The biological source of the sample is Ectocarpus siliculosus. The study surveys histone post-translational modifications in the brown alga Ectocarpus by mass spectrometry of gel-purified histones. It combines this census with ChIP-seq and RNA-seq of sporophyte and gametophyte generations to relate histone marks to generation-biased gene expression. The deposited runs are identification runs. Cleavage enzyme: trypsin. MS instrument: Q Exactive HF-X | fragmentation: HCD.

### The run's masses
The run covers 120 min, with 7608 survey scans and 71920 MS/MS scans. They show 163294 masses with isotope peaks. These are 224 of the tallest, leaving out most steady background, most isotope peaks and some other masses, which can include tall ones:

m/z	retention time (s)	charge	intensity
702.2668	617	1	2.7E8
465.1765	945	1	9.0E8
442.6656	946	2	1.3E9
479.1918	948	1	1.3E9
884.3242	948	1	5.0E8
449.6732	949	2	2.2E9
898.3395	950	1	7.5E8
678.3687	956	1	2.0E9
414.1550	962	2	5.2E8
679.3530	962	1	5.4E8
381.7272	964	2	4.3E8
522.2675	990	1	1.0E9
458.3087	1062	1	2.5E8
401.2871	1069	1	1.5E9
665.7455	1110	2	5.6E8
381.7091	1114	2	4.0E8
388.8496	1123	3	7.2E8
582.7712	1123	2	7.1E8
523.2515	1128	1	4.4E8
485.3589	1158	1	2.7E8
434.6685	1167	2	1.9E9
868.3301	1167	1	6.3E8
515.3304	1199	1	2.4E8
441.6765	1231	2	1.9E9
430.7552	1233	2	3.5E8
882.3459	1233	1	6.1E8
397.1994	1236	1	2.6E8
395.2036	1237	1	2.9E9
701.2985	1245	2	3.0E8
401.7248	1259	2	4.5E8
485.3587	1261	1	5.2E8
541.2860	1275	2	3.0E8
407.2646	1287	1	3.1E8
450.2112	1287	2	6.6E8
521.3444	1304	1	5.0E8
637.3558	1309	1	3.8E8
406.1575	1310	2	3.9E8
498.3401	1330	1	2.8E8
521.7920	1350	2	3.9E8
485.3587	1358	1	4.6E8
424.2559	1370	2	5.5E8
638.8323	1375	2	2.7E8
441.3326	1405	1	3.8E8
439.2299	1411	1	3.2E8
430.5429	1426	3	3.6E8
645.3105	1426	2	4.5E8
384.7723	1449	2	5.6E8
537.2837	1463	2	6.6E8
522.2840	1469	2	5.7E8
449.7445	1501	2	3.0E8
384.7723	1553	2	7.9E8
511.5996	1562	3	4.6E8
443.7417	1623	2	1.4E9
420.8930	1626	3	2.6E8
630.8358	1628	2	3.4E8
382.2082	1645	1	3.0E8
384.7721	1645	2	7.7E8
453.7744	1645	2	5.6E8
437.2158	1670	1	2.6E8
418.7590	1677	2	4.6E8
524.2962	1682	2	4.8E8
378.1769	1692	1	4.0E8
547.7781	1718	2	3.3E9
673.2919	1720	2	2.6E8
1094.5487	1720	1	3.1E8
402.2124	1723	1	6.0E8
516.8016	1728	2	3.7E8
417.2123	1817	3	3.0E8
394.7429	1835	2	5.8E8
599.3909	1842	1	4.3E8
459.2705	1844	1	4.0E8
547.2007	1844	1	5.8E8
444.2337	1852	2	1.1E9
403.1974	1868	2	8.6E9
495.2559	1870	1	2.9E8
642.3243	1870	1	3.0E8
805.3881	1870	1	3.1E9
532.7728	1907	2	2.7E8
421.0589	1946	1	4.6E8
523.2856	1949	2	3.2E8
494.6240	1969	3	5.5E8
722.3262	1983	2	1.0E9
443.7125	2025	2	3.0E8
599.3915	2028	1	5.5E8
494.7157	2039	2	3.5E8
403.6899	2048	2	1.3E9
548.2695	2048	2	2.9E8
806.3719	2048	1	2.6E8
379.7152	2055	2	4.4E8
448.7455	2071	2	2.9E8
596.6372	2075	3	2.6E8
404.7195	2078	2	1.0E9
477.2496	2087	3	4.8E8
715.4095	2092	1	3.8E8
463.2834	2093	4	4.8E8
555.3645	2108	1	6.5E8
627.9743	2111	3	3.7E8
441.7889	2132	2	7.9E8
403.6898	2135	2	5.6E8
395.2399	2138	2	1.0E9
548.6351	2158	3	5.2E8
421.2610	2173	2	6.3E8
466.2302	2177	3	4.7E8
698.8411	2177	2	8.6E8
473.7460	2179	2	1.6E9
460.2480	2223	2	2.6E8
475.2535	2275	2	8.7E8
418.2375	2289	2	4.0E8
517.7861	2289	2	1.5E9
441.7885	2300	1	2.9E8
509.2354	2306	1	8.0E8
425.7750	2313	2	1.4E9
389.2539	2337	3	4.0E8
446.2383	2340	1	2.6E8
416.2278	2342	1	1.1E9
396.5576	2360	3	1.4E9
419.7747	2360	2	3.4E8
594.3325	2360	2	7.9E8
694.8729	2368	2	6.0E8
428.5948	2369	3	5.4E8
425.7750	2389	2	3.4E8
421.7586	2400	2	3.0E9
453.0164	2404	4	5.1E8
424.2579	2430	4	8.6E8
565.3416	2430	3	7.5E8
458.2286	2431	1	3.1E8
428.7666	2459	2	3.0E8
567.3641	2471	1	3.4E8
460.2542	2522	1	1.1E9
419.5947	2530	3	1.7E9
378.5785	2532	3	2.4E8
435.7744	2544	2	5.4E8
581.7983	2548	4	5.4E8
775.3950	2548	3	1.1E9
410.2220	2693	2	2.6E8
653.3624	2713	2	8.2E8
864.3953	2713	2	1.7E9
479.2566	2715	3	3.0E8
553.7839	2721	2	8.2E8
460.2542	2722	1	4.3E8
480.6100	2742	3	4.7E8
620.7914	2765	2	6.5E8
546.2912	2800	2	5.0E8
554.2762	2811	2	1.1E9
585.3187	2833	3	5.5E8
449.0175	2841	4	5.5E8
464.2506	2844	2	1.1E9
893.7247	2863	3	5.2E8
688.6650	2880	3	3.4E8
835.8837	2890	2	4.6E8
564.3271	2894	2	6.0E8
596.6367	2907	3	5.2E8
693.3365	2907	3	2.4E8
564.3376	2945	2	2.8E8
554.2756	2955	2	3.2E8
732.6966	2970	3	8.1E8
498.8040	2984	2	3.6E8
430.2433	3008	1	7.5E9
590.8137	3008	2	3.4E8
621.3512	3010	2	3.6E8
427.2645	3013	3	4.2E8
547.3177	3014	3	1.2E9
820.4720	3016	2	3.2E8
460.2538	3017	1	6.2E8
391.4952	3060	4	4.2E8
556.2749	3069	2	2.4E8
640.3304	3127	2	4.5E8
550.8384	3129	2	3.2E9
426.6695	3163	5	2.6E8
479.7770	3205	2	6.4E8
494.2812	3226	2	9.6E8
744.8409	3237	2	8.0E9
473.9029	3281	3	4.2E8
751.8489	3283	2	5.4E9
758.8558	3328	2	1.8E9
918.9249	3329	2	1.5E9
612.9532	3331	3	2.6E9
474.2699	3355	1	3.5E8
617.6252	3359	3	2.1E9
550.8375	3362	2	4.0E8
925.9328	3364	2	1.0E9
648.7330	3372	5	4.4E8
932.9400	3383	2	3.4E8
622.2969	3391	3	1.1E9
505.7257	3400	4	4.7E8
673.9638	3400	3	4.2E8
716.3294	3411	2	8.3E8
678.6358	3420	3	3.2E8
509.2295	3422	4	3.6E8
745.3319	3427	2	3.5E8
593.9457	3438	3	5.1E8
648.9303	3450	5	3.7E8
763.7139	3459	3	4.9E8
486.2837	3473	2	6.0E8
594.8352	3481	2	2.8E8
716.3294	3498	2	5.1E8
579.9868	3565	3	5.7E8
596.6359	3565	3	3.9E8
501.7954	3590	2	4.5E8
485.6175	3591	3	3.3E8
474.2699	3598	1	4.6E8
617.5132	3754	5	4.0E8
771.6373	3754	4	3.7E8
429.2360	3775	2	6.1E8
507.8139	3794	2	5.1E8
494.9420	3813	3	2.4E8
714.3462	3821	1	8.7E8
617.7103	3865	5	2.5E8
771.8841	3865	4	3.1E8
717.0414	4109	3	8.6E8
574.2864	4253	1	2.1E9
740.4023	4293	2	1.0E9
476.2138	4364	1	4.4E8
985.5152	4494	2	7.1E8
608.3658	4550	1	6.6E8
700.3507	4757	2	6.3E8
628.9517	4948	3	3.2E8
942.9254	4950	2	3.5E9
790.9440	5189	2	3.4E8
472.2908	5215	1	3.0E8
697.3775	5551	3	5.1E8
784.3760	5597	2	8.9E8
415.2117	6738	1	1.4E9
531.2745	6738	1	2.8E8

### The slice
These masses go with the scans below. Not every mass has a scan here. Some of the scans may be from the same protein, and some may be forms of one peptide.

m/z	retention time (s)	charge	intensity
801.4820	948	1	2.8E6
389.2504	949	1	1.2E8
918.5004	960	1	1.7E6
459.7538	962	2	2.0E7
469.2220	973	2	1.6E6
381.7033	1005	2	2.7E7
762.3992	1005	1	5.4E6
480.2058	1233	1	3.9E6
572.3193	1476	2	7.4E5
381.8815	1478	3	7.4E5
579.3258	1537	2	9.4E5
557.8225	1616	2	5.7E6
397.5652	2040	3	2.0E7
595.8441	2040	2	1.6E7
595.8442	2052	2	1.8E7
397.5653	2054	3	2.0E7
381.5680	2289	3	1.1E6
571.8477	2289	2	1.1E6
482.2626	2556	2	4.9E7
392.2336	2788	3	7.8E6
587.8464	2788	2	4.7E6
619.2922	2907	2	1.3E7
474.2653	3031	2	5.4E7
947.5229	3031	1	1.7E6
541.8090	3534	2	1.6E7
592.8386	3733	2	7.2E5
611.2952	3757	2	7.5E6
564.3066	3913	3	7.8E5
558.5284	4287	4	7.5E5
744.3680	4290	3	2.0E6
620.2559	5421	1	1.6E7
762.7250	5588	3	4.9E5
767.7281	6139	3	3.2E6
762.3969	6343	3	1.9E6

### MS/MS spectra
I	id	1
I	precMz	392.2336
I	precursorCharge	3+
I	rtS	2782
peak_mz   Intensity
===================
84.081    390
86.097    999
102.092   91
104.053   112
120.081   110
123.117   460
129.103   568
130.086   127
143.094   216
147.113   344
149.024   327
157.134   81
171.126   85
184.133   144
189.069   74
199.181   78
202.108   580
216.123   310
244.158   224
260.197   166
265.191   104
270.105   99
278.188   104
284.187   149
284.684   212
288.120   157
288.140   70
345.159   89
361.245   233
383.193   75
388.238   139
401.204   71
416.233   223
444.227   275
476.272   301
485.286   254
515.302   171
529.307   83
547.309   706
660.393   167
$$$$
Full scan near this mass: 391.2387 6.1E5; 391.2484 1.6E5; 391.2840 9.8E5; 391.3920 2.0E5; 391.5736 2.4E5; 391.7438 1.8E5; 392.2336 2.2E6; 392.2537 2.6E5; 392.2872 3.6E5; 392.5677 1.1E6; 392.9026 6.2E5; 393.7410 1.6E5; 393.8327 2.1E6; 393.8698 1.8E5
Proposed peptide: VKMGVLADTLK
How sure: confident
Source protein: 40S ribosomal protein S15a (Esi_0051_0091, D7G3J4)
What each peak is: L/I immonium (86.097); y5 (547.309); y1-H2O (129.103); K-NH3 immonium (84.081); y1 (147.113); y4 (476.272); y3 (361.245); b4 (416.233); b5 (515.302); y6 (660.393); y2 (260.197); int ADT (288.120); a4 (388.238); y1-NH3 (130.086); M immonium (104.053); int LADT (401.204); int MGV (288.140)

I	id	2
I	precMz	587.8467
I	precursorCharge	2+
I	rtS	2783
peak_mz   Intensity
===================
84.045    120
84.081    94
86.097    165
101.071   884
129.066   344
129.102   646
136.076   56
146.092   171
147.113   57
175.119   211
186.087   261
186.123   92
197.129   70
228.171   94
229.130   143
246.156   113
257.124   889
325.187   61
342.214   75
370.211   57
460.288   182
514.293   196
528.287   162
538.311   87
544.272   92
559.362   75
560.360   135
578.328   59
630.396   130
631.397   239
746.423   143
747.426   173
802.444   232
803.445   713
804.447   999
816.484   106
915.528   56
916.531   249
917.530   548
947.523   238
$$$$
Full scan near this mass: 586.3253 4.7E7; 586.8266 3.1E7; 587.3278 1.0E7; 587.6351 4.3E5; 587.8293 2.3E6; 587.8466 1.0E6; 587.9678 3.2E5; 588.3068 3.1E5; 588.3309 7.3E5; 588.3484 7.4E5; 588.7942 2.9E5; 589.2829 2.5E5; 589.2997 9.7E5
Proposed peptide: VKMGVLADTLK
How sure: likely
Source protein: 40S ribosomal protein S15a (Esi_0051_0091, D7G3J4), if the peptide is right
What each peak is: y1-H2O (129.102); y9 (947.523); L/I immonium (86.097); y8 (816.484); b2 (228.171); K-NH3 immonium (84.081); y10++ (538.311); y1 (147.113)

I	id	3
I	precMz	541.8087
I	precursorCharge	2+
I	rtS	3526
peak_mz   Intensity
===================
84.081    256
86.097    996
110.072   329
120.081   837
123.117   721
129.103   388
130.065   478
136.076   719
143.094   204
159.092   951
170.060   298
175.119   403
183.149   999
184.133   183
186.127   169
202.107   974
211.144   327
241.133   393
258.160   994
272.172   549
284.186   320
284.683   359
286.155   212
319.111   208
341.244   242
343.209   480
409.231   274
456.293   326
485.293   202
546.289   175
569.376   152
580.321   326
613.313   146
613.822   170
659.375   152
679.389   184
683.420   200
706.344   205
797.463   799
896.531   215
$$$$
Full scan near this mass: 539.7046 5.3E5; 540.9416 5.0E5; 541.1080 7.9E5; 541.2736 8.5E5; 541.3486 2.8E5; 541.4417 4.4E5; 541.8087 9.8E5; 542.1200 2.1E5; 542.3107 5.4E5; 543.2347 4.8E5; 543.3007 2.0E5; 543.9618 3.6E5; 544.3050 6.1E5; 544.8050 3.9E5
Proposed peptide: WVNNLLPAR
How sure: confident
Source protein: 40S ribosomal protein S15a (Esi_0051_0091, D7G3J4)
What each peak is: L/I immonium (86.097); a2 (258.160); W immonium (159.092); y7 (797.463); y3 (343.209); y1 (175.119); y4 (456.293); y8 (896.531); b2 (286.155); y6 (683.420); y5 (569.376)

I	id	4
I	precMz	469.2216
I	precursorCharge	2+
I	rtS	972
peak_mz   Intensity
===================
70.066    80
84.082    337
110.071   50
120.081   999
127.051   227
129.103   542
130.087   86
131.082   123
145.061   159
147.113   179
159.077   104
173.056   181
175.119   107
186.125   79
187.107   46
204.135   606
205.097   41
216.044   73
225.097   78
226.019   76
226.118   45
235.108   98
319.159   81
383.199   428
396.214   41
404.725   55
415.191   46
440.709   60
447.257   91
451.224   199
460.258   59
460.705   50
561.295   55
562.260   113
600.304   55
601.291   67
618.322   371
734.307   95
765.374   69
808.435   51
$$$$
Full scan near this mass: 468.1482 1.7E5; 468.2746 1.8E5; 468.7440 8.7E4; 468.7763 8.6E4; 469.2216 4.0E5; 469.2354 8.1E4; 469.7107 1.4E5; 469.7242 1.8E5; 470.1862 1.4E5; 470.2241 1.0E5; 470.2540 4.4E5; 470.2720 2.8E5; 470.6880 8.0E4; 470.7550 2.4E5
Proposed peptide: no confident match

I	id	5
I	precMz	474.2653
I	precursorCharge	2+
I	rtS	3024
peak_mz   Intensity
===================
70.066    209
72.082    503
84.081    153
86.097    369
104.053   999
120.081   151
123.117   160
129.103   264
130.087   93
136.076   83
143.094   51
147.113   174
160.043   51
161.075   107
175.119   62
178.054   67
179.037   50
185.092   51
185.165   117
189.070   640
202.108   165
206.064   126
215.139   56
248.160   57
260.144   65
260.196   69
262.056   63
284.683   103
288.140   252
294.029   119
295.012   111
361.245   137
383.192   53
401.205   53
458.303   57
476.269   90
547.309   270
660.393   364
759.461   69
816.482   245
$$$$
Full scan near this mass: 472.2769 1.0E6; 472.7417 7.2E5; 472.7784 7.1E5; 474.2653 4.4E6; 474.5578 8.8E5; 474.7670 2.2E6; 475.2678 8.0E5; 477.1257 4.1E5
Against scan 1, the neutral mass is about 227.16 Da lighter. Shared peaks include scan 1's y1, y2, y3, y4, y5 and y6. Moved by the same mass: that scan's b4 to 189.070 (b2 here), b5 to 288.140 (b3 here).
Proposed peptide: MGVLADTLK
How sure: confident
Source protein: 40S ribosomal protein S15a (Esi_0051_0091, D7G3J4)
What each peak is: M immonium (104.053); b2 (189.070); V immonium (72.082); L/I immonium (86.097); y6 (660.393); y5 (547.309); y1-H2O (129.103); b3 (288.140); y8 (816.482); y1 (147.113); K-NH3 immonium (84.081); y3 (361.245); a2 (161.075); y1-NH3 (130.087); y4 (476.269); y2 (260.196); y7 (759.461); a3 (260.144); int TL (215.139); int LADT (401.205)

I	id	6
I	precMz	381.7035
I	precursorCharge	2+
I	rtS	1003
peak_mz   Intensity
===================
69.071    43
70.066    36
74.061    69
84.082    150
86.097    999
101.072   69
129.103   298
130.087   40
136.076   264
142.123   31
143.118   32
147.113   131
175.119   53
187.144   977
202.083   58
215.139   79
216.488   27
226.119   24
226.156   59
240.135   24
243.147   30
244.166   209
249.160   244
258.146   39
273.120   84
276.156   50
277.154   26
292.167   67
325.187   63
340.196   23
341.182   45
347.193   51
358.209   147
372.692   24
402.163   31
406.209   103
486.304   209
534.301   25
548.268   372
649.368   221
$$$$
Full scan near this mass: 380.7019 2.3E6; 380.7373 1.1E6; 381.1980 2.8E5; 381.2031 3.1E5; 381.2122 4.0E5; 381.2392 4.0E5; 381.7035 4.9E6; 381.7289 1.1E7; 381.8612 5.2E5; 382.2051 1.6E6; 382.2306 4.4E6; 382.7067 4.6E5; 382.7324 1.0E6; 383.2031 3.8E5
Proposed peptide: TISNAEK
How sure: confident
Source protein: 40S ribosomal protein S15a (Esi_0051_0091, D7G3J4)
What each peak is: L/I immonium (86.097); a2 (187.144); y5 (548.268); y1-H2O (129.103); K-NH3 immonium (84.082); y1 (147.113); int SNA (273.120); b2 (215.139); a1 (74.061); int SN (202.083); y3 (347.193); y2 (276.156); y1-NH3 (130.087); y2-H2O (258.146); int SNAE (402.163)

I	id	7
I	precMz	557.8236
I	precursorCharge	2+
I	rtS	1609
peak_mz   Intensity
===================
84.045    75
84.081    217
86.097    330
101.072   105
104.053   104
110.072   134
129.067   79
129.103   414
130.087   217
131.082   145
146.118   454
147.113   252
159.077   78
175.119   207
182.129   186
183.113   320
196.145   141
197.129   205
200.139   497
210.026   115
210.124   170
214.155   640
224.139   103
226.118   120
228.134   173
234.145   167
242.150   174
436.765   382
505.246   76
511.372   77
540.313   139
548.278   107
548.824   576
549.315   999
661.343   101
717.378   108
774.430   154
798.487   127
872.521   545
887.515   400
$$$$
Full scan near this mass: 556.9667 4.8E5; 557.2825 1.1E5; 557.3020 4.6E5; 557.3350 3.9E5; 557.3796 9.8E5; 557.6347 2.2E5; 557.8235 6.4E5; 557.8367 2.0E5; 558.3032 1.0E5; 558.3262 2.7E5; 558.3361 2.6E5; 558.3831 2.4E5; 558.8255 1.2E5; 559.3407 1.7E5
Proposed peptide: QVLIR[+14.0157]PC[+57.0215]SK
How sure: probable
Source protein: 40S ribosomal protein S15a (Esi_0051_0091, D7G3J4)
What each peak is: p-NH3++ (549.315); p-H2O++ (548.824); a2 (200.139); y1-H2O (129.103); y7 (887.515); L/I immonium (86.097); y1 (147.113); y1-NH3 (130.087); K-NH3 immonium (84.081); b2 (228.134); b2-H2O (210.124); y2 (234.145); y6 (774.430); a1 (101.072); y5 (661.343); Q-NH3 immonium (84.045)

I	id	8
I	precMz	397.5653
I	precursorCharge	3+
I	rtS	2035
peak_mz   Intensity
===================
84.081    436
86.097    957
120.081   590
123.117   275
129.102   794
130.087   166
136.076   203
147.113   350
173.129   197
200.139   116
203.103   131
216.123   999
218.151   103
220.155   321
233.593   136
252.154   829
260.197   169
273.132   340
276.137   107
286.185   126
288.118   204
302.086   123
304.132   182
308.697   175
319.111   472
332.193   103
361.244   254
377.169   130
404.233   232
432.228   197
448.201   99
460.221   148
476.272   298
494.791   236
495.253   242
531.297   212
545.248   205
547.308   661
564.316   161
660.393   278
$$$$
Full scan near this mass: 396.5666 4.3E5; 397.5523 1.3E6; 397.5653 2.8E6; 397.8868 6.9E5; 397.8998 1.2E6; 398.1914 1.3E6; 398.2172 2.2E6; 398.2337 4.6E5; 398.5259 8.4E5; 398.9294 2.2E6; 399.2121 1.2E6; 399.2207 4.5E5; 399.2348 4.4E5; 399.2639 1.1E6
Compared with scan 1, this peptide measures about 16.00 Da heavier. Recurring here: scan 1's y1, y2, y3, y4, y5 and y6. Shifted by that mass: that scan's b4 to 432.228, b5 to 531.297.
Proposed peptide: VKM[+15.9949]GVLADTLK
How sure: confident
Source protein: 40S ribosomal protein S15a (Esi_0051_0091, D7G3J4)
What each peak is: L/I immonium (86.097); y1-H2O (129.102); y5 (547.308); K-NH3 immonium (84.081); y1 (147.113); y4 (476.272); y6 (660.393); y3 (361.244); a4 (404.233); b5 (531.297); int ADT (288.118); b4 (432.228); int M[+15.9949]GV (304.132); y2 (260.197); y1-NH3 (130.087)

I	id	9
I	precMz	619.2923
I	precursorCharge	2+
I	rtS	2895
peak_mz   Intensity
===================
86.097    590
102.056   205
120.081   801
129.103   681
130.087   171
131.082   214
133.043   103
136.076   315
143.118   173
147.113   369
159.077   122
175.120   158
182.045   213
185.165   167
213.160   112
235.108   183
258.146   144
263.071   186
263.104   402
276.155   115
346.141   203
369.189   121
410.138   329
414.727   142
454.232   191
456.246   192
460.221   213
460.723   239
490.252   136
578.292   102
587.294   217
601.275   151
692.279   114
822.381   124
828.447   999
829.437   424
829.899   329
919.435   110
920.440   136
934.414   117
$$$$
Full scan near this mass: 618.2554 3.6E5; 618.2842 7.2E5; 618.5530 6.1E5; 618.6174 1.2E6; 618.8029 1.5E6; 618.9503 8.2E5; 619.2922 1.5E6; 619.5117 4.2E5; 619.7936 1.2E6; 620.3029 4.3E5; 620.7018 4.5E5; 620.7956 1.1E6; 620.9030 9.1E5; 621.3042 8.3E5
Proposed peptide: FDM[+15.9949]PLQDVEK
How sure: confident
Source protein: 40S ribosomal protein S15a (Esi_0051_0091, D7G3J4)
What each peak is: y7 (828.447); F immonium (120.081); y1-H2O (129.103); L/I immonium (86.097); b2 (263.104); y1 (147.113); b3 (410.138); p-CH4SO++ (587.294); E immonium (102.056); b3-CH4SO (346.141); int LQDV (456.246); int PLQD (454.232); int DM[+15.9949] (263.071); a2 (235.108); y1-NH3 (130.087); y2-H2O (258.146); y7++ (414.727); y4 (490.252); y2 (276.155)

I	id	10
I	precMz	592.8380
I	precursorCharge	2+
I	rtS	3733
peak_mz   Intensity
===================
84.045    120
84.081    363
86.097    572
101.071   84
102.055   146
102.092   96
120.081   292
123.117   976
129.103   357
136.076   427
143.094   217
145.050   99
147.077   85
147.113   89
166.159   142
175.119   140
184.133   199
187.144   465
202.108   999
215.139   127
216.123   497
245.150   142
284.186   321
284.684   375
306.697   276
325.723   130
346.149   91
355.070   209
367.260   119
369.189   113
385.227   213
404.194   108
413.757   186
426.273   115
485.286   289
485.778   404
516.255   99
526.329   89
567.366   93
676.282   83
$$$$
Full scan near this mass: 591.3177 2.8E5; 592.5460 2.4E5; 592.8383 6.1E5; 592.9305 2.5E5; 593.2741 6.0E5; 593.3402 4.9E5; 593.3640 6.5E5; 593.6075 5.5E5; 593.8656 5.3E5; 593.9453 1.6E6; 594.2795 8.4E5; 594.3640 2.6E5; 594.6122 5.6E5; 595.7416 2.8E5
Proposed peptide: unknown

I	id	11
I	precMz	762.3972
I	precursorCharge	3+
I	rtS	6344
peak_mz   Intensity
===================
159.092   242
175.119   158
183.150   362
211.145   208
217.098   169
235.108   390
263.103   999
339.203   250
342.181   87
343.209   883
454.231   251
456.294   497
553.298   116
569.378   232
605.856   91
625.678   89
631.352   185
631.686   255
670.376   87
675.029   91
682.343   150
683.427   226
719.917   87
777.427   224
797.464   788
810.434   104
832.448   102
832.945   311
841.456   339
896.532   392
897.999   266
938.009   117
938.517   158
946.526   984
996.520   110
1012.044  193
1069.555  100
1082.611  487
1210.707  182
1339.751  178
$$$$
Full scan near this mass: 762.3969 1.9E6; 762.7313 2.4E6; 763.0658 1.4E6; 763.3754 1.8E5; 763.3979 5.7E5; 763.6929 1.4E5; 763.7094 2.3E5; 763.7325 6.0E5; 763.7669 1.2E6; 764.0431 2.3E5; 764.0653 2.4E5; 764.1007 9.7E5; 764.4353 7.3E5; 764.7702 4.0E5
Against scan 3, the neutral mass is about 1202.57 Da heavier. The peaks in common include scan 3's y1, y3, y4, y5, y6, y7 and y8.
Proposed peptide: FDMPLQDVEKWVNNLLPAR
How sure: confident
Source protein: 40S ribosomal protein S15a (Esi_0051_0091, D7G3J4)
What each peak is: b2 (263.103); y16++ (946.526); y3 (343.209); y7 (797.464); y4 (456.294); y9 (1082.611); y8 (896.532); a2 (235.108); int PL-CO (183.150); y14++ (841.456); y14-NH3++ (832.945); y15++ (897.999); y16+++ 13C (631.686); int PLQD (454.231); int PLQ (339.203); W immonium (159.092); y5 (569.378); y6 (683.427); y13++ (777.427); int PL (211.145); y17++ (1012.044); y16+++ (631.352); y10 (1210.707); y11 (1339.751); y16-NH3++ 13C (938.517); y1 (175.119); int PLQDVE (682.343); y16-NH3++ (938.009); int PLQDV (553.298); y14-H2O++ (832.448); y18++ (1069.555); y17+++ (675.029); y10++ (605.856); y11++ (670.376); y12++ (719.917)

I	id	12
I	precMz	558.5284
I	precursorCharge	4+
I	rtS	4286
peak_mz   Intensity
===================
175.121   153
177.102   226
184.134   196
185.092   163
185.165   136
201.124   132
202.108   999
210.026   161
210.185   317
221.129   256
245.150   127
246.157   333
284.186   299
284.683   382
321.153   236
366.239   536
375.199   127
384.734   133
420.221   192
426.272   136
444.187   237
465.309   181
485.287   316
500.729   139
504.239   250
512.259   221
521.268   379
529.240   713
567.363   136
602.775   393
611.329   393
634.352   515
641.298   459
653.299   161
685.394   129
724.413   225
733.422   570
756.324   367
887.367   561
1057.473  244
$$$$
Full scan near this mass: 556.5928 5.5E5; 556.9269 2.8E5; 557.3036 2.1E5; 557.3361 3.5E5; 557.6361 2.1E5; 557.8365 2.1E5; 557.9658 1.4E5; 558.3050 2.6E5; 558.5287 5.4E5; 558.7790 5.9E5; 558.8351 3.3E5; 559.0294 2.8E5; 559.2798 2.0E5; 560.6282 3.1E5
Proposed peptide: GFGHIVLTTTFGIMDHEEAR
How sure: confident
Source protein: 40S ribosomal protein S15a (Esi_0051_0091, D7G3J4)
What each peak is: y9++ (529.240); y7 (887.367); y5 (641.298); y10++ (602.775); b6 (611.329); y6 (756.324); y2 (246.157); y4 (504.239); y9 (1057.473); y7++ (444.187); y5++ (321.153); a2 (177.102); b7 (724.413); b5 (512.259); y11++ (653.299); y1 (175.121); y8++ (500.729); y3 (375.199)

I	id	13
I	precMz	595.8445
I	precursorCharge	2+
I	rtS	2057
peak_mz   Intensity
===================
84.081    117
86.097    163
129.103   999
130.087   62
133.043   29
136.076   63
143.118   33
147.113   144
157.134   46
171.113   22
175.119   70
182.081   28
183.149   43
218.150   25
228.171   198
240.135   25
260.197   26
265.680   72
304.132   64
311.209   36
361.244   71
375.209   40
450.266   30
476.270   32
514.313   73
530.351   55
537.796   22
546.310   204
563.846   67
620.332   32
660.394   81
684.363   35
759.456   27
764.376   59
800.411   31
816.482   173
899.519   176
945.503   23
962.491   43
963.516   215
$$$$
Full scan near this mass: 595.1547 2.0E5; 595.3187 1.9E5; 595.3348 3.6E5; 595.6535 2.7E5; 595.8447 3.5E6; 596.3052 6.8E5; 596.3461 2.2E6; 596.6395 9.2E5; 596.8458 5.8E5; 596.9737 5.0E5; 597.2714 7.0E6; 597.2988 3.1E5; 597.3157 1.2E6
The same neutral mass as scan 8, in a different charge state and at about the same time. Recurring here: that scan's y1, y2, y3, y4 and y6.
Proposed peptide: VKM[+15.9949]GVLADTLK
How sure: confident
Source protein: 40S ribosomal protein S15a (Esi_0051_0091, D7G3J4)
What each peak is: y1-H2O (129.103); y9 (963.516); y10++ (546.310); b2 (228.171); y9-CH4SO (899.519); y8 (816.482); L/I immonium (86.097); y1 (147.113); K-NH3 immonium (84.081); y6 (660.394); y10-CH4SO++ (514.313); y3 (361.244); p-CH4SO++ (563.846); int M[+15.9949]GV (304.132); y1-NH3 (130.087); b3 (375.209); b3-CH4SO (311.209); y4 (476.270); y7 (759.456); y2 (260.197); y9-H2O (945.503); y10-NH3++ (537.796)

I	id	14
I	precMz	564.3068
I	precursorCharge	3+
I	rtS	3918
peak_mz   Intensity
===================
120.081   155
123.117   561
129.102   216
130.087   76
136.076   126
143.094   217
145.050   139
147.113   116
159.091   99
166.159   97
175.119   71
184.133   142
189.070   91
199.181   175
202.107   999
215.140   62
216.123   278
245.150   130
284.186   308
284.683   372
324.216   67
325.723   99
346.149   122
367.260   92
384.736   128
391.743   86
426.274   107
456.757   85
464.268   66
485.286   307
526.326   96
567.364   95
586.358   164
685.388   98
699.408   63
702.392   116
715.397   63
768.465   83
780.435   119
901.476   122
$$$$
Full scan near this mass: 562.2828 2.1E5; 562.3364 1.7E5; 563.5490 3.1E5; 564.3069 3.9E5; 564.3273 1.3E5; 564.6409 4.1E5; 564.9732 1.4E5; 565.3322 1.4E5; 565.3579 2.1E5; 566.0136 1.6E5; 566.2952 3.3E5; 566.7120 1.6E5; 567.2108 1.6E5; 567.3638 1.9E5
Proposed peptide: MGVLADTLKTISNAEK
How sure: probable
Source protein: 40S ribosomal protein S15a (Esi_0051_0091, D7G3J4)
What each peak is: y1-H2O (129.102); y15++ (780.435); y13++ (702.392); y1 (147.113); b2 (189.070); y1-NH3 (130.087)

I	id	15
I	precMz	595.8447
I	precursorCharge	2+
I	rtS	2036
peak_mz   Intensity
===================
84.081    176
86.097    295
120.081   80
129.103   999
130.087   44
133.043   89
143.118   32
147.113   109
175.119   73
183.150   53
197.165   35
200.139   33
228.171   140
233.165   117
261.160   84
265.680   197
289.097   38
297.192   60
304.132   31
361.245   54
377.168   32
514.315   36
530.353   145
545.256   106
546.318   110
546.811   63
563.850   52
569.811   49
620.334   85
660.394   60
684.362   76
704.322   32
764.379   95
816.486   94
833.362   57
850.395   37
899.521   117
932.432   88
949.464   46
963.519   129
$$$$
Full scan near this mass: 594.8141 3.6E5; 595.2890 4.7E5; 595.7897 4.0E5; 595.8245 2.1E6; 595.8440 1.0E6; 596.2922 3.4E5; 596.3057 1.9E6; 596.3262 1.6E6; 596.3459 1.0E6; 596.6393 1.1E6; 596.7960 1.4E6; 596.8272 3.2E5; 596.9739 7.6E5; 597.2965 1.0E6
The same precursor as scan 13 and at about the same time. Shared peaks include that scan's b2, y1, y3, y6, y8 and y9.
Proposed peptide: VKM[+15.9949]GVLADTLK
How sure: confident
Source protein: 40S ribosomal protein S15a (Esi_0051_0091, D7G3J4)
What each peak is: y1-H2O (129.103); L/I immonium (86.097); K-NH3 immonium (84.081); b2 (228.171); y9 (963.519); y9-CH4SO (899.521); y1 (147.113); y8 (816.486); y6 (660.394); y3 (361.245); p-CH4SO++ (563.850); y1-NH3 (130.087); int M[+15.9949]GV (304.132)

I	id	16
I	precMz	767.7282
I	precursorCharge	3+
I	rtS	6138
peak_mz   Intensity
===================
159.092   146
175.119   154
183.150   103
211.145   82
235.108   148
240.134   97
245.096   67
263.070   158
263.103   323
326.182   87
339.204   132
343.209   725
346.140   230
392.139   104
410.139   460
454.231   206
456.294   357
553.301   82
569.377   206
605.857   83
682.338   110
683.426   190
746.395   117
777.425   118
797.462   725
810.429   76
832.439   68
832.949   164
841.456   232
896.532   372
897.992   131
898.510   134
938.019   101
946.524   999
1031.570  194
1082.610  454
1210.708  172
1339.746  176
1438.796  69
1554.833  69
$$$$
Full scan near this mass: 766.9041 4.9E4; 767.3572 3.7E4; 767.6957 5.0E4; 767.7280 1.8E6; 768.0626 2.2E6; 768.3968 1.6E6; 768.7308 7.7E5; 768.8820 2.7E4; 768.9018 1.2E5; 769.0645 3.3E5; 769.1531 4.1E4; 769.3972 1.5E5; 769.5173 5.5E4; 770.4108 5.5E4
Against scan 11, the neutral mass is about 15.99 Da heavier. The peaks in common include scan 11's y9, y10, y10++, y11, y13++, y14++, y15++ and y16++.
Proposed peptide: FDM[+15.9949]PLQDVEKWVNNLLPAR
How sure: confident
Source protein: 40S ribosomal protein S15a (Esi_0051_0091, D7G3J4)
What each peak is: y16++ (946.524); y3 (343.209); y7 (797.462); b3 (410.139); y9 (1082.610); y8 (896.532); y4 (456.294); b2 (263.103); y14++ (841.456); b3-CH4SO (346.140); int PLQD (454.231); y5 (569.377); y6 (683.426); y11 (1339.746); y10 (1210.708); y14-NH3++ (832.949); int DM[+15.9949] (263.070); y1 (175.119); a2 (235.108); W immonium (159.092); int PLQ (339.204); y15++ (897.992); y13++ (777.425); p-CH4SO+++ (746.395); int PLQDVE (682.338); int PL-CO (183.150); y16-NH3++ (938.019); y3-NH3 (326.182); y10++ (605.857); int PLQDV (553.301); int PL (211.145); b2-H2O (245.096)

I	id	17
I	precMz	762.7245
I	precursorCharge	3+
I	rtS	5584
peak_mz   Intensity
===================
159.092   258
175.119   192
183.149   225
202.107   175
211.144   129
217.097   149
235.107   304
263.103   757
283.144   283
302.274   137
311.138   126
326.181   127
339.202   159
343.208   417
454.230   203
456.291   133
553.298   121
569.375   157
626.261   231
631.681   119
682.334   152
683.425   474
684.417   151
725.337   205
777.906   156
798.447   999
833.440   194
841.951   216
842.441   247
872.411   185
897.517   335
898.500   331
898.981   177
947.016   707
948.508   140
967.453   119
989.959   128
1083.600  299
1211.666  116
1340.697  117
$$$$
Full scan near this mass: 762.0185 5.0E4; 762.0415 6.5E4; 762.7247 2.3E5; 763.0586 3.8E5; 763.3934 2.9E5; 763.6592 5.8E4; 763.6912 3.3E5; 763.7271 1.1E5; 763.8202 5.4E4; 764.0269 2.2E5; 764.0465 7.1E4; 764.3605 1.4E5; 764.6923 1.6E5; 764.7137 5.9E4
Relative to scan 11, this peptide measures about 0.98 Da heavier. Shared peaks include scan 11's b2, y1, y3, y4, y5 and y6. Moved by the same mass, divided by the ion's charge: that scan's y7 to 798.447, y8 to 897.517, y9 to 1083.600, y10 to 1211.666, y13++ to 777.906.
Proposed peptide: FDMPLQDVEKWVN[+0.9840]NLLPAR
How sure: probable
Source protein: 40S ribosomal protein S15a (Esi_0051_0091, D7G3J4)
What each peak is: y7 (798.447); b2 (263.103); y16++ (947.016); y6 (683.425); y3 (343.208); y8 (897.517); y15++ (898.500); a2 (235.107); y9 (1083.600); W immonium (159.092); int PL-CO (183.149); y14++ (841.951); int PLQD (454.230); y14-NH3++ (833.440); y1 (175.119); int PLQ (339.202); y5 (569.375); y13++ (777.906); y4 (456.291); int PL (211.144); y3-NH3 (326.181); int PLQDV (553.298); y16+++ (631.681); y10 (1211.666)

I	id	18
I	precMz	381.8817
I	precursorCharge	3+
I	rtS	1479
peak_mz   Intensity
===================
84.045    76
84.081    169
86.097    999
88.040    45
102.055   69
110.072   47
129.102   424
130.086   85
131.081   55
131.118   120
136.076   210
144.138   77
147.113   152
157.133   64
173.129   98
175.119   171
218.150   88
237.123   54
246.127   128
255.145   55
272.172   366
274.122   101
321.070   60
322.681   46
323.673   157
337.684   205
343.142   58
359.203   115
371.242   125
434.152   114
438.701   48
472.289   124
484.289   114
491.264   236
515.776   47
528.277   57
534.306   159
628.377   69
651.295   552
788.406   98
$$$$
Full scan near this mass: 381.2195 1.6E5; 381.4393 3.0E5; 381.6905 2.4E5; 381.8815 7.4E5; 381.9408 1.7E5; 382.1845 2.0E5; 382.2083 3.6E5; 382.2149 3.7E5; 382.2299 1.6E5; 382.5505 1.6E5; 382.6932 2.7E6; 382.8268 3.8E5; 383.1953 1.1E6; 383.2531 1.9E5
Proposed peptide: INKC[+57.0215]GVISPR
How sure: confident
Source protein: 40S ribosomal protein S15a (Esi_0051_0091, D7G3J4)
What each peak is: L/I immonium (86.097); y2 (272.172); y1 (175.119); K-NH3 immonium (84.081); y4 (472.289); y3 (359.203); y7 (788.406); y6 (628.377); y2-NH3 (255.145); y9++ (515.776)

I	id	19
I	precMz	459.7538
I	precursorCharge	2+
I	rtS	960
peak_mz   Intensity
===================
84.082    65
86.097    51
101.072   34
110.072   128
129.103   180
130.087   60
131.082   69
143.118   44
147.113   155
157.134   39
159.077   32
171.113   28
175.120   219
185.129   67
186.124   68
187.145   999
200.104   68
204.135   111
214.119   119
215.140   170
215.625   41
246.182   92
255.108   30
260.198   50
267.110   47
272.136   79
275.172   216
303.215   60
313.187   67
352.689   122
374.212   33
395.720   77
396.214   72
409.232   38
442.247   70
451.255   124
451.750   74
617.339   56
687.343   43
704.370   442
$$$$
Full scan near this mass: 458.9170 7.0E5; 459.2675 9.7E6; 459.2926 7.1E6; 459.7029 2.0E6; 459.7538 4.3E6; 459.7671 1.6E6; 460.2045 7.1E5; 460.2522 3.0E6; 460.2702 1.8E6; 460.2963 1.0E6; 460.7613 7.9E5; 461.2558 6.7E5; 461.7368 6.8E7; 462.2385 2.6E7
Compared with scan 6, the neutral mass is about 156.10 Da heavier. Recurring here: that scan's b2. Shifted by that mass: that scan's y1 to 303.215 (y2 here), y5 to 704.370 (y6 here).
Proposed peptide: TISNAEKR
How sure: probable
Source protein: 40S ribosomal protein S15a (Esi_0051_0091, D7G3J4)
What each peak is: a2 (187.145); y6 (704.370); y1 (175.120); b2 (215.140); y6++ (352.689); K-NH3 immonium (84.082); y2 (303.215); y5 (617.339); L/I immonium (86.097); y6-NH3 (687.343); y7++ (409.232)

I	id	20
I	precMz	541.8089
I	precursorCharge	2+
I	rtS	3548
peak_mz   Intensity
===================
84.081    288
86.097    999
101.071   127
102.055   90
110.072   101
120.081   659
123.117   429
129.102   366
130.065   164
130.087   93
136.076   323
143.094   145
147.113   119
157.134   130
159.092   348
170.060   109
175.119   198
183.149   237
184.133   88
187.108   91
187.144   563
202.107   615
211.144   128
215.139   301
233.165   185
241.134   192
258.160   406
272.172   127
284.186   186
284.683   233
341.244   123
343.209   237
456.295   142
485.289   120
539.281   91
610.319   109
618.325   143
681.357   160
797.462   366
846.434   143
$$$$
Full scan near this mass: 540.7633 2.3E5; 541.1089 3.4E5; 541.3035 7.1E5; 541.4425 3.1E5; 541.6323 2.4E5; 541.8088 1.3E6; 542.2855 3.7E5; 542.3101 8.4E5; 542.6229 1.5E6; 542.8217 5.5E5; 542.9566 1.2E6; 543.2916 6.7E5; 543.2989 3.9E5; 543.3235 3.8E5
Same precursor as scan 3 and at about the same time. Recurring here: that scan's y1, y3, y4 and y7.
Proposed peptide: WVNNLLPAR
How sure: confident
Source protein: 40S ribosomal protein S15a (Esi_0051_0091, D7G3J4)
What each peak is: L/I immonium (86.097); a2 (258.160); y7 (797.462); W immonium (159.092); y3 (343.209); y1 (175.119); y4 (456.295)

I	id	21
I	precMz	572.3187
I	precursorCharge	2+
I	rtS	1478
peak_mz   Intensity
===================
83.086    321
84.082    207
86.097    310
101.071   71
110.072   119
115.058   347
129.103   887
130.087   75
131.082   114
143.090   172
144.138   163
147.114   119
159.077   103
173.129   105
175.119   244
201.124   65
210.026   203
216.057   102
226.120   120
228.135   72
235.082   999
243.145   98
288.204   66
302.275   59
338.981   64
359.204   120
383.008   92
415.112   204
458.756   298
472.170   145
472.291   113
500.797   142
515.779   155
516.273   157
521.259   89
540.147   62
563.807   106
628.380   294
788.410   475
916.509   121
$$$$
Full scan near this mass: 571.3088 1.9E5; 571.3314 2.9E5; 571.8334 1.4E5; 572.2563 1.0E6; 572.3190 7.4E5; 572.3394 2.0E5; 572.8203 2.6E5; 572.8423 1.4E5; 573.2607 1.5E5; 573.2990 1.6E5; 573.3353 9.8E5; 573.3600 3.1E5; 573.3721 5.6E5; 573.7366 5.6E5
The same neutral mass as scan 18, at another charge and at about the same time. Recurring here: scan 18's y1, y3, y4, y6, y7 and y9++.
Proposed peptide: INKC[+57.0215]GVISPR
How sure: confident
Source protein: 40S ribosomal protein S15a (Esi_0051_0091, D7G3J4)
What each peak is: y7 (788.410); L/I immonium (86.097); y8++ (458.756); y6 (628.380); y1 (175.119); K-NH3 immonium (84.082); y9++ (515.779); y8 (916.509); y3 (359.204); y4 (472.291); p-NH3++ (563.807); b2 (228.135)

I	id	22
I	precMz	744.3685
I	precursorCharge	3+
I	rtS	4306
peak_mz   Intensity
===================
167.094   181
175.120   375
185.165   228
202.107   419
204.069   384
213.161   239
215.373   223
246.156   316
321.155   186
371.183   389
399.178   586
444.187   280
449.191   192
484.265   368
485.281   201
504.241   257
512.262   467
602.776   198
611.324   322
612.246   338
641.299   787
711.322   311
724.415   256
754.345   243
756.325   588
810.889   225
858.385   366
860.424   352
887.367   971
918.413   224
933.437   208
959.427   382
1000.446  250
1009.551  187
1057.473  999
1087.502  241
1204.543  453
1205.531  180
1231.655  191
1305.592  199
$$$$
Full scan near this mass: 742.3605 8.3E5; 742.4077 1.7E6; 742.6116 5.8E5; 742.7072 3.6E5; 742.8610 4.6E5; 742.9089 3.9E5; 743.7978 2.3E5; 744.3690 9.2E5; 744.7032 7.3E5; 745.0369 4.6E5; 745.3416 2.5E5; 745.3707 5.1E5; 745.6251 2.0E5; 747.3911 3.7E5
Same neutral mass as scan 12, in a different charge state and at about the same time. Recurring here: scan 12's y4, y5, y5++, y6, y7, y7++, y9 and y10++.
Proposed peptide: GFGHIVLTTTFGIMDHEEAR
How sure: confident
Source protein: 40S ribosomal protein S15a (Esi_0051_0091, D7G3J4)
What each peak is: y9 (1057.473); y7 (887.367); y5 (641.299); y6 (756.325); b4 (399.178); b5 (512.262); y10 (1204.543); a4 (371.183); y1 (175.120); a5 (484.265); y15++ (860.424); b6 (611.324); y2 (246.156); y7++ (444.187); y4 (504.241); b7 (724.415); y8 (1000.446); y13++ (754.345); int IV (213.161); int IV-CO (185.165); y14++ (810.889); y11 (1305.592); y10++ (602.776); b12 (1231.655); b10-H2O (1009.551); y5++ (321.155)

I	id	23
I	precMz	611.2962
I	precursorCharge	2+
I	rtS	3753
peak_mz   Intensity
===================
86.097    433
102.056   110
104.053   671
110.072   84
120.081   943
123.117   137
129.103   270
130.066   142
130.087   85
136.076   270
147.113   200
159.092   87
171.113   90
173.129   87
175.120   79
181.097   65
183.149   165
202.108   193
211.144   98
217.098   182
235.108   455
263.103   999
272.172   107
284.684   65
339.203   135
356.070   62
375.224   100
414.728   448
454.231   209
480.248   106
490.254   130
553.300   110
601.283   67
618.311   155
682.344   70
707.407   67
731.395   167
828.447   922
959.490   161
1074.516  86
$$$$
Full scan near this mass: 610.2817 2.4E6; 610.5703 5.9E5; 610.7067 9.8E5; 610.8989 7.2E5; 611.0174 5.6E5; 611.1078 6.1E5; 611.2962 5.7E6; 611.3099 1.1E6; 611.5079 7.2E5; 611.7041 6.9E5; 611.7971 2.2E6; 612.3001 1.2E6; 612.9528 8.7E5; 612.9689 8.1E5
Against scan 9, the neutral mass is about 15.99 Da lighter. Shared peaks include scan 9's b2, y1, y4, y7 and y7++.
Proposed peptide: FDMPLQDVEK
How sure: confident
Source protein: 40S ribosomal protein S15a (Esi_0051_0091, D7G3J4)
What each peak is: b2 (263.103); F immonium (120.081); y7 (828.447); M immonium (104.053); a2 (235.108); y7++ (414.728); L/I immonium (86.097); y1-H2O (129.103); int PLQD (454.231); y1 (147.113); y6 (731.395); int PL-CO (183.149); y8 (959.490); y5 (618.311); int PLQ (339.203); y4 (490.254); E immonium (102.056); int PLQDV (553.300); y8++ (480.248); y3 (375.224); int PL (211.144); y9 (1074.516); y1-NH3 (130.087); int PLQDVE (682.344); y5-NH3 (601.283)

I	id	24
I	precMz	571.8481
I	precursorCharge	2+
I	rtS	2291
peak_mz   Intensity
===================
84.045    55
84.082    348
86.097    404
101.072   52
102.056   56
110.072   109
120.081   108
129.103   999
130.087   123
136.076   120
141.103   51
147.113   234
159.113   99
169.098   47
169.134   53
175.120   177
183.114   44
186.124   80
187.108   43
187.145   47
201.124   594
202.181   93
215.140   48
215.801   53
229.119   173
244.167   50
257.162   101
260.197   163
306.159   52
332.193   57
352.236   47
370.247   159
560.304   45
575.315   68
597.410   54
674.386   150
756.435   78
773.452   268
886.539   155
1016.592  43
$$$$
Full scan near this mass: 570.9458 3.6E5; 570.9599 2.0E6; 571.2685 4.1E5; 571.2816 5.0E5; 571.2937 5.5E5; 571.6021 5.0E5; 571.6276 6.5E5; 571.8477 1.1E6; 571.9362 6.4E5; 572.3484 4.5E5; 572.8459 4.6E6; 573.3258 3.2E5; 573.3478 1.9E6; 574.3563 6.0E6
Proposed peptide: AGKIVVELTGR
How sure: confident
Source protein: 40S ribosomal protein S15a (Esi_0051_0091, D7G3J4)
What each peak is: L/I immonium (86.097); K-NH3 immonium (84.082); y7 (773.452); y1 (175.120); b4 (370.247); y8 (886.539); y6 (674.386); b3 (257.162); y7-NH3 (756.435); y5 (575.315); E immonium (102.056); E-H2O immonium (84.045); a2 (101.072); b4-H2O (352.236)

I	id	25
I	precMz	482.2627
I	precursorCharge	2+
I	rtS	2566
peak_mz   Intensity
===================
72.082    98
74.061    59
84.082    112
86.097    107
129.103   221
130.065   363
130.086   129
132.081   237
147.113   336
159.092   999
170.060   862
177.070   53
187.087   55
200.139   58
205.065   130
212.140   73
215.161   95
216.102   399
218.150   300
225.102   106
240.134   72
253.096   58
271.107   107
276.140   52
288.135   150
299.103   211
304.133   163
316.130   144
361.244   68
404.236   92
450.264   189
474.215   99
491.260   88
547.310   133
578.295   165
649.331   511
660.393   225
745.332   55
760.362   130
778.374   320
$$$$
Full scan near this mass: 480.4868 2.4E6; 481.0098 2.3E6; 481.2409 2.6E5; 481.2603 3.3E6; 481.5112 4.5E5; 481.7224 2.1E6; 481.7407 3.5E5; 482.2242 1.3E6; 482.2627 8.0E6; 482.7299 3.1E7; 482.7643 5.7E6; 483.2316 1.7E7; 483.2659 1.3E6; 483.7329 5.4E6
Against scan 5, the neutral mass is about 15.99 Da heavier. Shared peaks include scan 5's y1, y3, y5 and y6. Moved by the same mass: that scan's b2 to 205.065, b3 to 304.133.
Proposed peptide: M[+15.9949]GVLADTLK
How sure: confident
Source protein: 40S ribosomal protein S15a (Esi_0051_0091, D7G3J4)
What each peak is: y1 (147.113); y6 (660.393); y1-H2O (129.103); p-CH4SO++ (450.264); b3 (304.133); y5 (547.310); b2 (205.065); y1-NH3 (130.086); K-NH3 immonium (84.082); L/I immonium (86.097); V immonium (72.082); b3-CH4SO (240.134); y3 (361.244); T immonium (74.061); a2 (177.070); a3 (276.140)
Looks chimeric with: WEASSWAK (2+, m/z 482.73): y2 (218.150); b2 (316.130); y4 (491.260); y5 (578.295); y6 (649.331); y7 (778.374)

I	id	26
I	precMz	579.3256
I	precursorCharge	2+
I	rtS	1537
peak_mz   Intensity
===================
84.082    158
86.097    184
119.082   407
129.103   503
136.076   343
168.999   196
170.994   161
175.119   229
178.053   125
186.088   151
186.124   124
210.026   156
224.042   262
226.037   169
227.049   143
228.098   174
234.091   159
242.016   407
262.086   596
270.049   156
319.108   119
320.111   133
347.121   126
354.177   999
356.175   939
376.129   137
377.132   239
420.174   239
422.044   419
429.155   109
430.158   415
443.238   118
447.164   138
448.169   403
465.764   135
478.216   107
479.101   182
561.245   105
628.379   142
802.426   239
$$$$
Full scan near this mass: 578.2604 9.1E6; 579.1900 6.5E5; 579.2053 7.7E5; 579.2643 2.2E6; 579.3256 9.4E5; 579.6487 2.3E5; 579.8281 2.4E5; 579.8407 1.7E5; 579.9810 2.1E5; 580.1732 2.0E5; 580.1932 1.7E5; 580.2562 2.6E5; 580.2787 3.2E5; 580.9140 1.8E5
Proposed peptide: INKC[+71.0371]GVISPR
How sure: possible
Source protein: 40S ribosomal protein S15a (Esi_0051_0091, D7G3J4), if the peptide is right
What each peak is: y7 (802.426); y1 (175.119); L/I immonium (86.097); K-NH3 immonium (84.082); y6 (628.379); y8++ (465.764)

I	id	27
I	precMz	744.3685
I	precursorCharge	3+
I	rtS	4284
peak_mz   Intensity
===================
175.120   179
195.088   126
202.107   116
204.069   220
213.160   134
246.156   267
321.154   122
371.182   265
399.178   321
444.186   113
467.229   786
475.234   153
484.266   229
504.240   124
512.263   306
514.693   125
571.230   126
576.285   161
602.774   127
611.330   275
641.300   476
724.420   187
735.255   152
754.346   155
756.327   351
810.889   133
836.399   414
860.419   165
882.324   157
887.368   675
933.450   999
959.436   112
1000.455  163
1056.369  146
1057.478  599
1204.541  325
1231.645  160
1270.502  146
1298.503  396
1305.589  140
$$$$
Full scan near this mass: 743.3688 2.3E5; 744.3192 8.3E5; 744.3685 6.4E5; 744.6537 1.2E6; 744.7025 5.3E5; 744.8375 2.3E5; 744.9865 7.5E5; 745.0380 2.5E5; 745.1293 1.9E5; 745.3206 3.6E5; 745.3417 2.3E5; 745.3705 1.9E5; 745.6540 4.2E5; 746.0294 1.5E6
Same precursor as scan 22 and at about the same time. Recurring here: that scan's y8, y9, y10, y10++, y11, y13++, y14++ and y15++.
Proposed peptide: GFGHIVLTTTFGIMDHEEAR
How sure: confident
Source protein: 40S ribosomal protein S15a (Esi_0051_0091, D7G3J4)
What each peak is: y7 (887.368); y9 (1057.478); y5 (641.300); y6 (756.327); y10 (1204.541); b4 (399.178); b5 (512.263); b6 (611.330); y2 (246.156); a4 (371.182); a5 (484.266); b7 (724.420); y1 (175.120); y15++ (860.419); y8 (1000.455); b12 (1231.645); y13++ (754.346); y11 (1305.589); int IV (213.160); y14++ (810.889); y10++ (602.774); int GH (195.088); y4 (504.240); y5++ (321.154); y7++ (444.186)

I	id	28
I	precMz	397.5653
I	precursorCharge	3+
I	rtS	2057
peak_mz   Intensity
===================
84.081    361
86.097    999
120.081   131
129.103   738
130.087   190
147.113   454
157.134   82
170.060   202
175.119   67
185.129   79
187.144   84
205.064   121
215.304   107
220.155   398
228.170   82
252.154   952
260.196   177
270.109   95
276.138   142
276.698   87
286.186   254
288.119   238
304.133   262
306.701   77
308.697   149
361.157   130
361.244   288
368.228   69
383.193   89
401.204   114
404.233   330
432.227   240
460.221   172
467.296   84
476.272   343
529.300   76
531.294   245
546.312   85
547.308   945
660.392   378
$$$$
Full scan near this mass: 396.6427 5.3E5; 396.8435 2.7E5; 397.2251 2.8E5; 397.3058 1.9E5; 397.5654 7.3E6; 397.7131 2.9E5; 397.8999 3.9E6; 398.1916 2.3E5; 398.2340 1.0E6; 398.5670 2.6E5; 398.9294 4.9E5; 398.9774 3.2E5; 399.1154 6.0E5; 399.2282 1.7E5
Same precursor as scan 8 and at about the same time. The peaks in common include that scan's b4, b5, y1, y2, y3, y4, y5 and y6.
Proposed peptide: VKM[+15.9949]GVLADTLK
How sure: confident
Source protein: 40S ribosomal protein S15a (Esi_0051_0091, D7G3J4)
What each peak is: L/I immonium (86.097); y5 (547.308); y1-H2O (129.103); y1 (147.113); y6 (660.392); K-NH3 immonium (84.081); y4 (476.272); a4 (404.233); y3 (361.244); int M[+15.9949]GV (304.133); b5 (531.294); b4 (432.227); int ADT (288.119); y1-NH3 (130.087); y2 (260.196); int KM[+15.9949] (276.138); int M[+15.9949]G (205.064); int LADT (401.204); int ADT-H2O (270.109); y10++ (546.312); b5-CH4SO (467.296); int LA-CO (157.134); b2 (228.170); int LA (185.129); y5-H2O (529.300); b4-CH4SO (368.228)

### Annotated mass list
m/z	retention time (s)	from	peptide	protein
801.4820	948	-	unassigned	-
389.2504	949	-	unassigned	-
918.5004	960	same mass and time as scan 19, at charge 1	TISNAEKR	40S ribosomal protein S15a (D7G3J4)
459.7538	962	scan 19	TISNAEKR	40S ribosomal protein S15a (D7G3J4)
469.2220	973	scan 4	unassigned	-
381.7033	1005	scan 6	TISNAEK	40S ribosomal protein S15a (D7G3J4)
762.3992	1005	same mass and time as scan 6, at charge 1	TISNAEK	40S ribosomal protein S15a (D7G3J4)
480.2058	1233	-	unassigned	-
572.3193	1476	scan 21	INKC[+57.0215]GVISPR	40S ribosomal protein S15a (D7G3J4)
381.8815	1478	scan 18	INKC[+57.0215]GVISPR	40S ribosomal protein S15a (D7G3J4)
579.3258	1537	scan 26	INKC[+71.0371]GVISPR (only a guess)	40S ribosomal protein S15a (D7G3J4), if the peptide is right
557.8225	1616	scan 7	QVLIR[+14.0157]PC[+57.0215]SK	40S ribosomal protein S15a (D7G3J4)
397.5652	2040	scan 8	VKM[+15.9949]GVLADTLK	40S ribosomal protein S15a (D7G3J4)
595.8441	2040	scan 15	VKM[+15.9949]GVLADTLK	40S ribosomal protein S15a (D7G3J4)
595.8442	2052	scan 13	VKM[+15.9949]GVLADTLK	40S ribosomal protein S15a (D7G3J4)
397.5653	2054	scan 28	VKM[+15.9949]GVLADTLK	40S ribosomal protein S15a (D7G3J4)
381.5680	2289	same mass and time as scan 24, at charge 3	AGKIVVELTGR	40S ribosomal protein S15a (D7G3J4)
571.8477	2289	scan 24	AGKIVVELTGR	40S ribosomal protein S15a (D7G3J4)
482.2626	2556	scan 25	M[+15.9949]GVLADTLK	40S ribosomal protein S15a (D7G3J4)
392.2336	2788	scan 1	VKMGVLADTLK	40S ribosomal protein S15a (D7G3J4)
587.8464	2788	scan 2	VKMGVLADTLK (uncertain)	40S ribosomal protein S15a (D7G3J4), if the peptide is right
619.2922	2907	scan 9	FDM[+15.9949]PLQDVEK	40S ribosomal protein S15a (D7G3J4)
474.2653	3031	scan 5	MGVLADTLK	40S ribosomal protein S15a (D7G3J4)
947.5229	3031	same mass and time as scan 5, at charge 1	MGVLADTLK	40S ribosomal protein S15a (D7G3J4)
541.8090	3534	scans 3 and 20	WVNNLLPAR	40S ribosomal protein S15a (D7G3J4)
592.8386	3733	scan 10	unassigned	-
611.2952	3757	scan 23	FDMPLQDVEK	40S ribosomal protein S15a (D7G3J4)
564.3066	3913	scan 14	MGVLADTLKTISNAEK	40S ribosomal protein S15a (D7G3J4)
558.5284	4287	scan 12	GFGHIVLTTTFGIMDHEEAR	40S ribosomal protein S15a (D7G3J4)
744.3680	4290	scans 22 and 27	GFGHIVLTTTFGIMDHEEAR	40S ribosomal protein S15a (D7G3J4)
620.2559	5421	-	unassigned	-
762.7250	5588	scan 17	FDMPLQDVEKWVN[+0.9840]NLLPAR	40S ribosomal protein S15a (D7G3J4)
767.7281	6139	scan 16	FDM[+15.9949]PLQDVEKWVNNLLPAR	40S ribosomal protein S15a (D7G3J4)
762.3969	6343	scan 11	FDMPLQDVEKWVNNLLPAR	40S ribosomal protein S15a (D7G3J4)

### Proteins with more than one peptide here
- Scans 1, 3, 5, 6, 7, 8, 9, 11, 12, 13, 14, 15, 16, 17, 18, 19, 20, 21, 22, 23, 24, 25, 27 and 28: 12 peptides of 40S ribosomal protein S15a (Esi_0051_0091, D7G3J4). These scans cover residues 59-77, 81-89 and 115-174 of its 187 residues. Scans 2 and 26 may belong here too.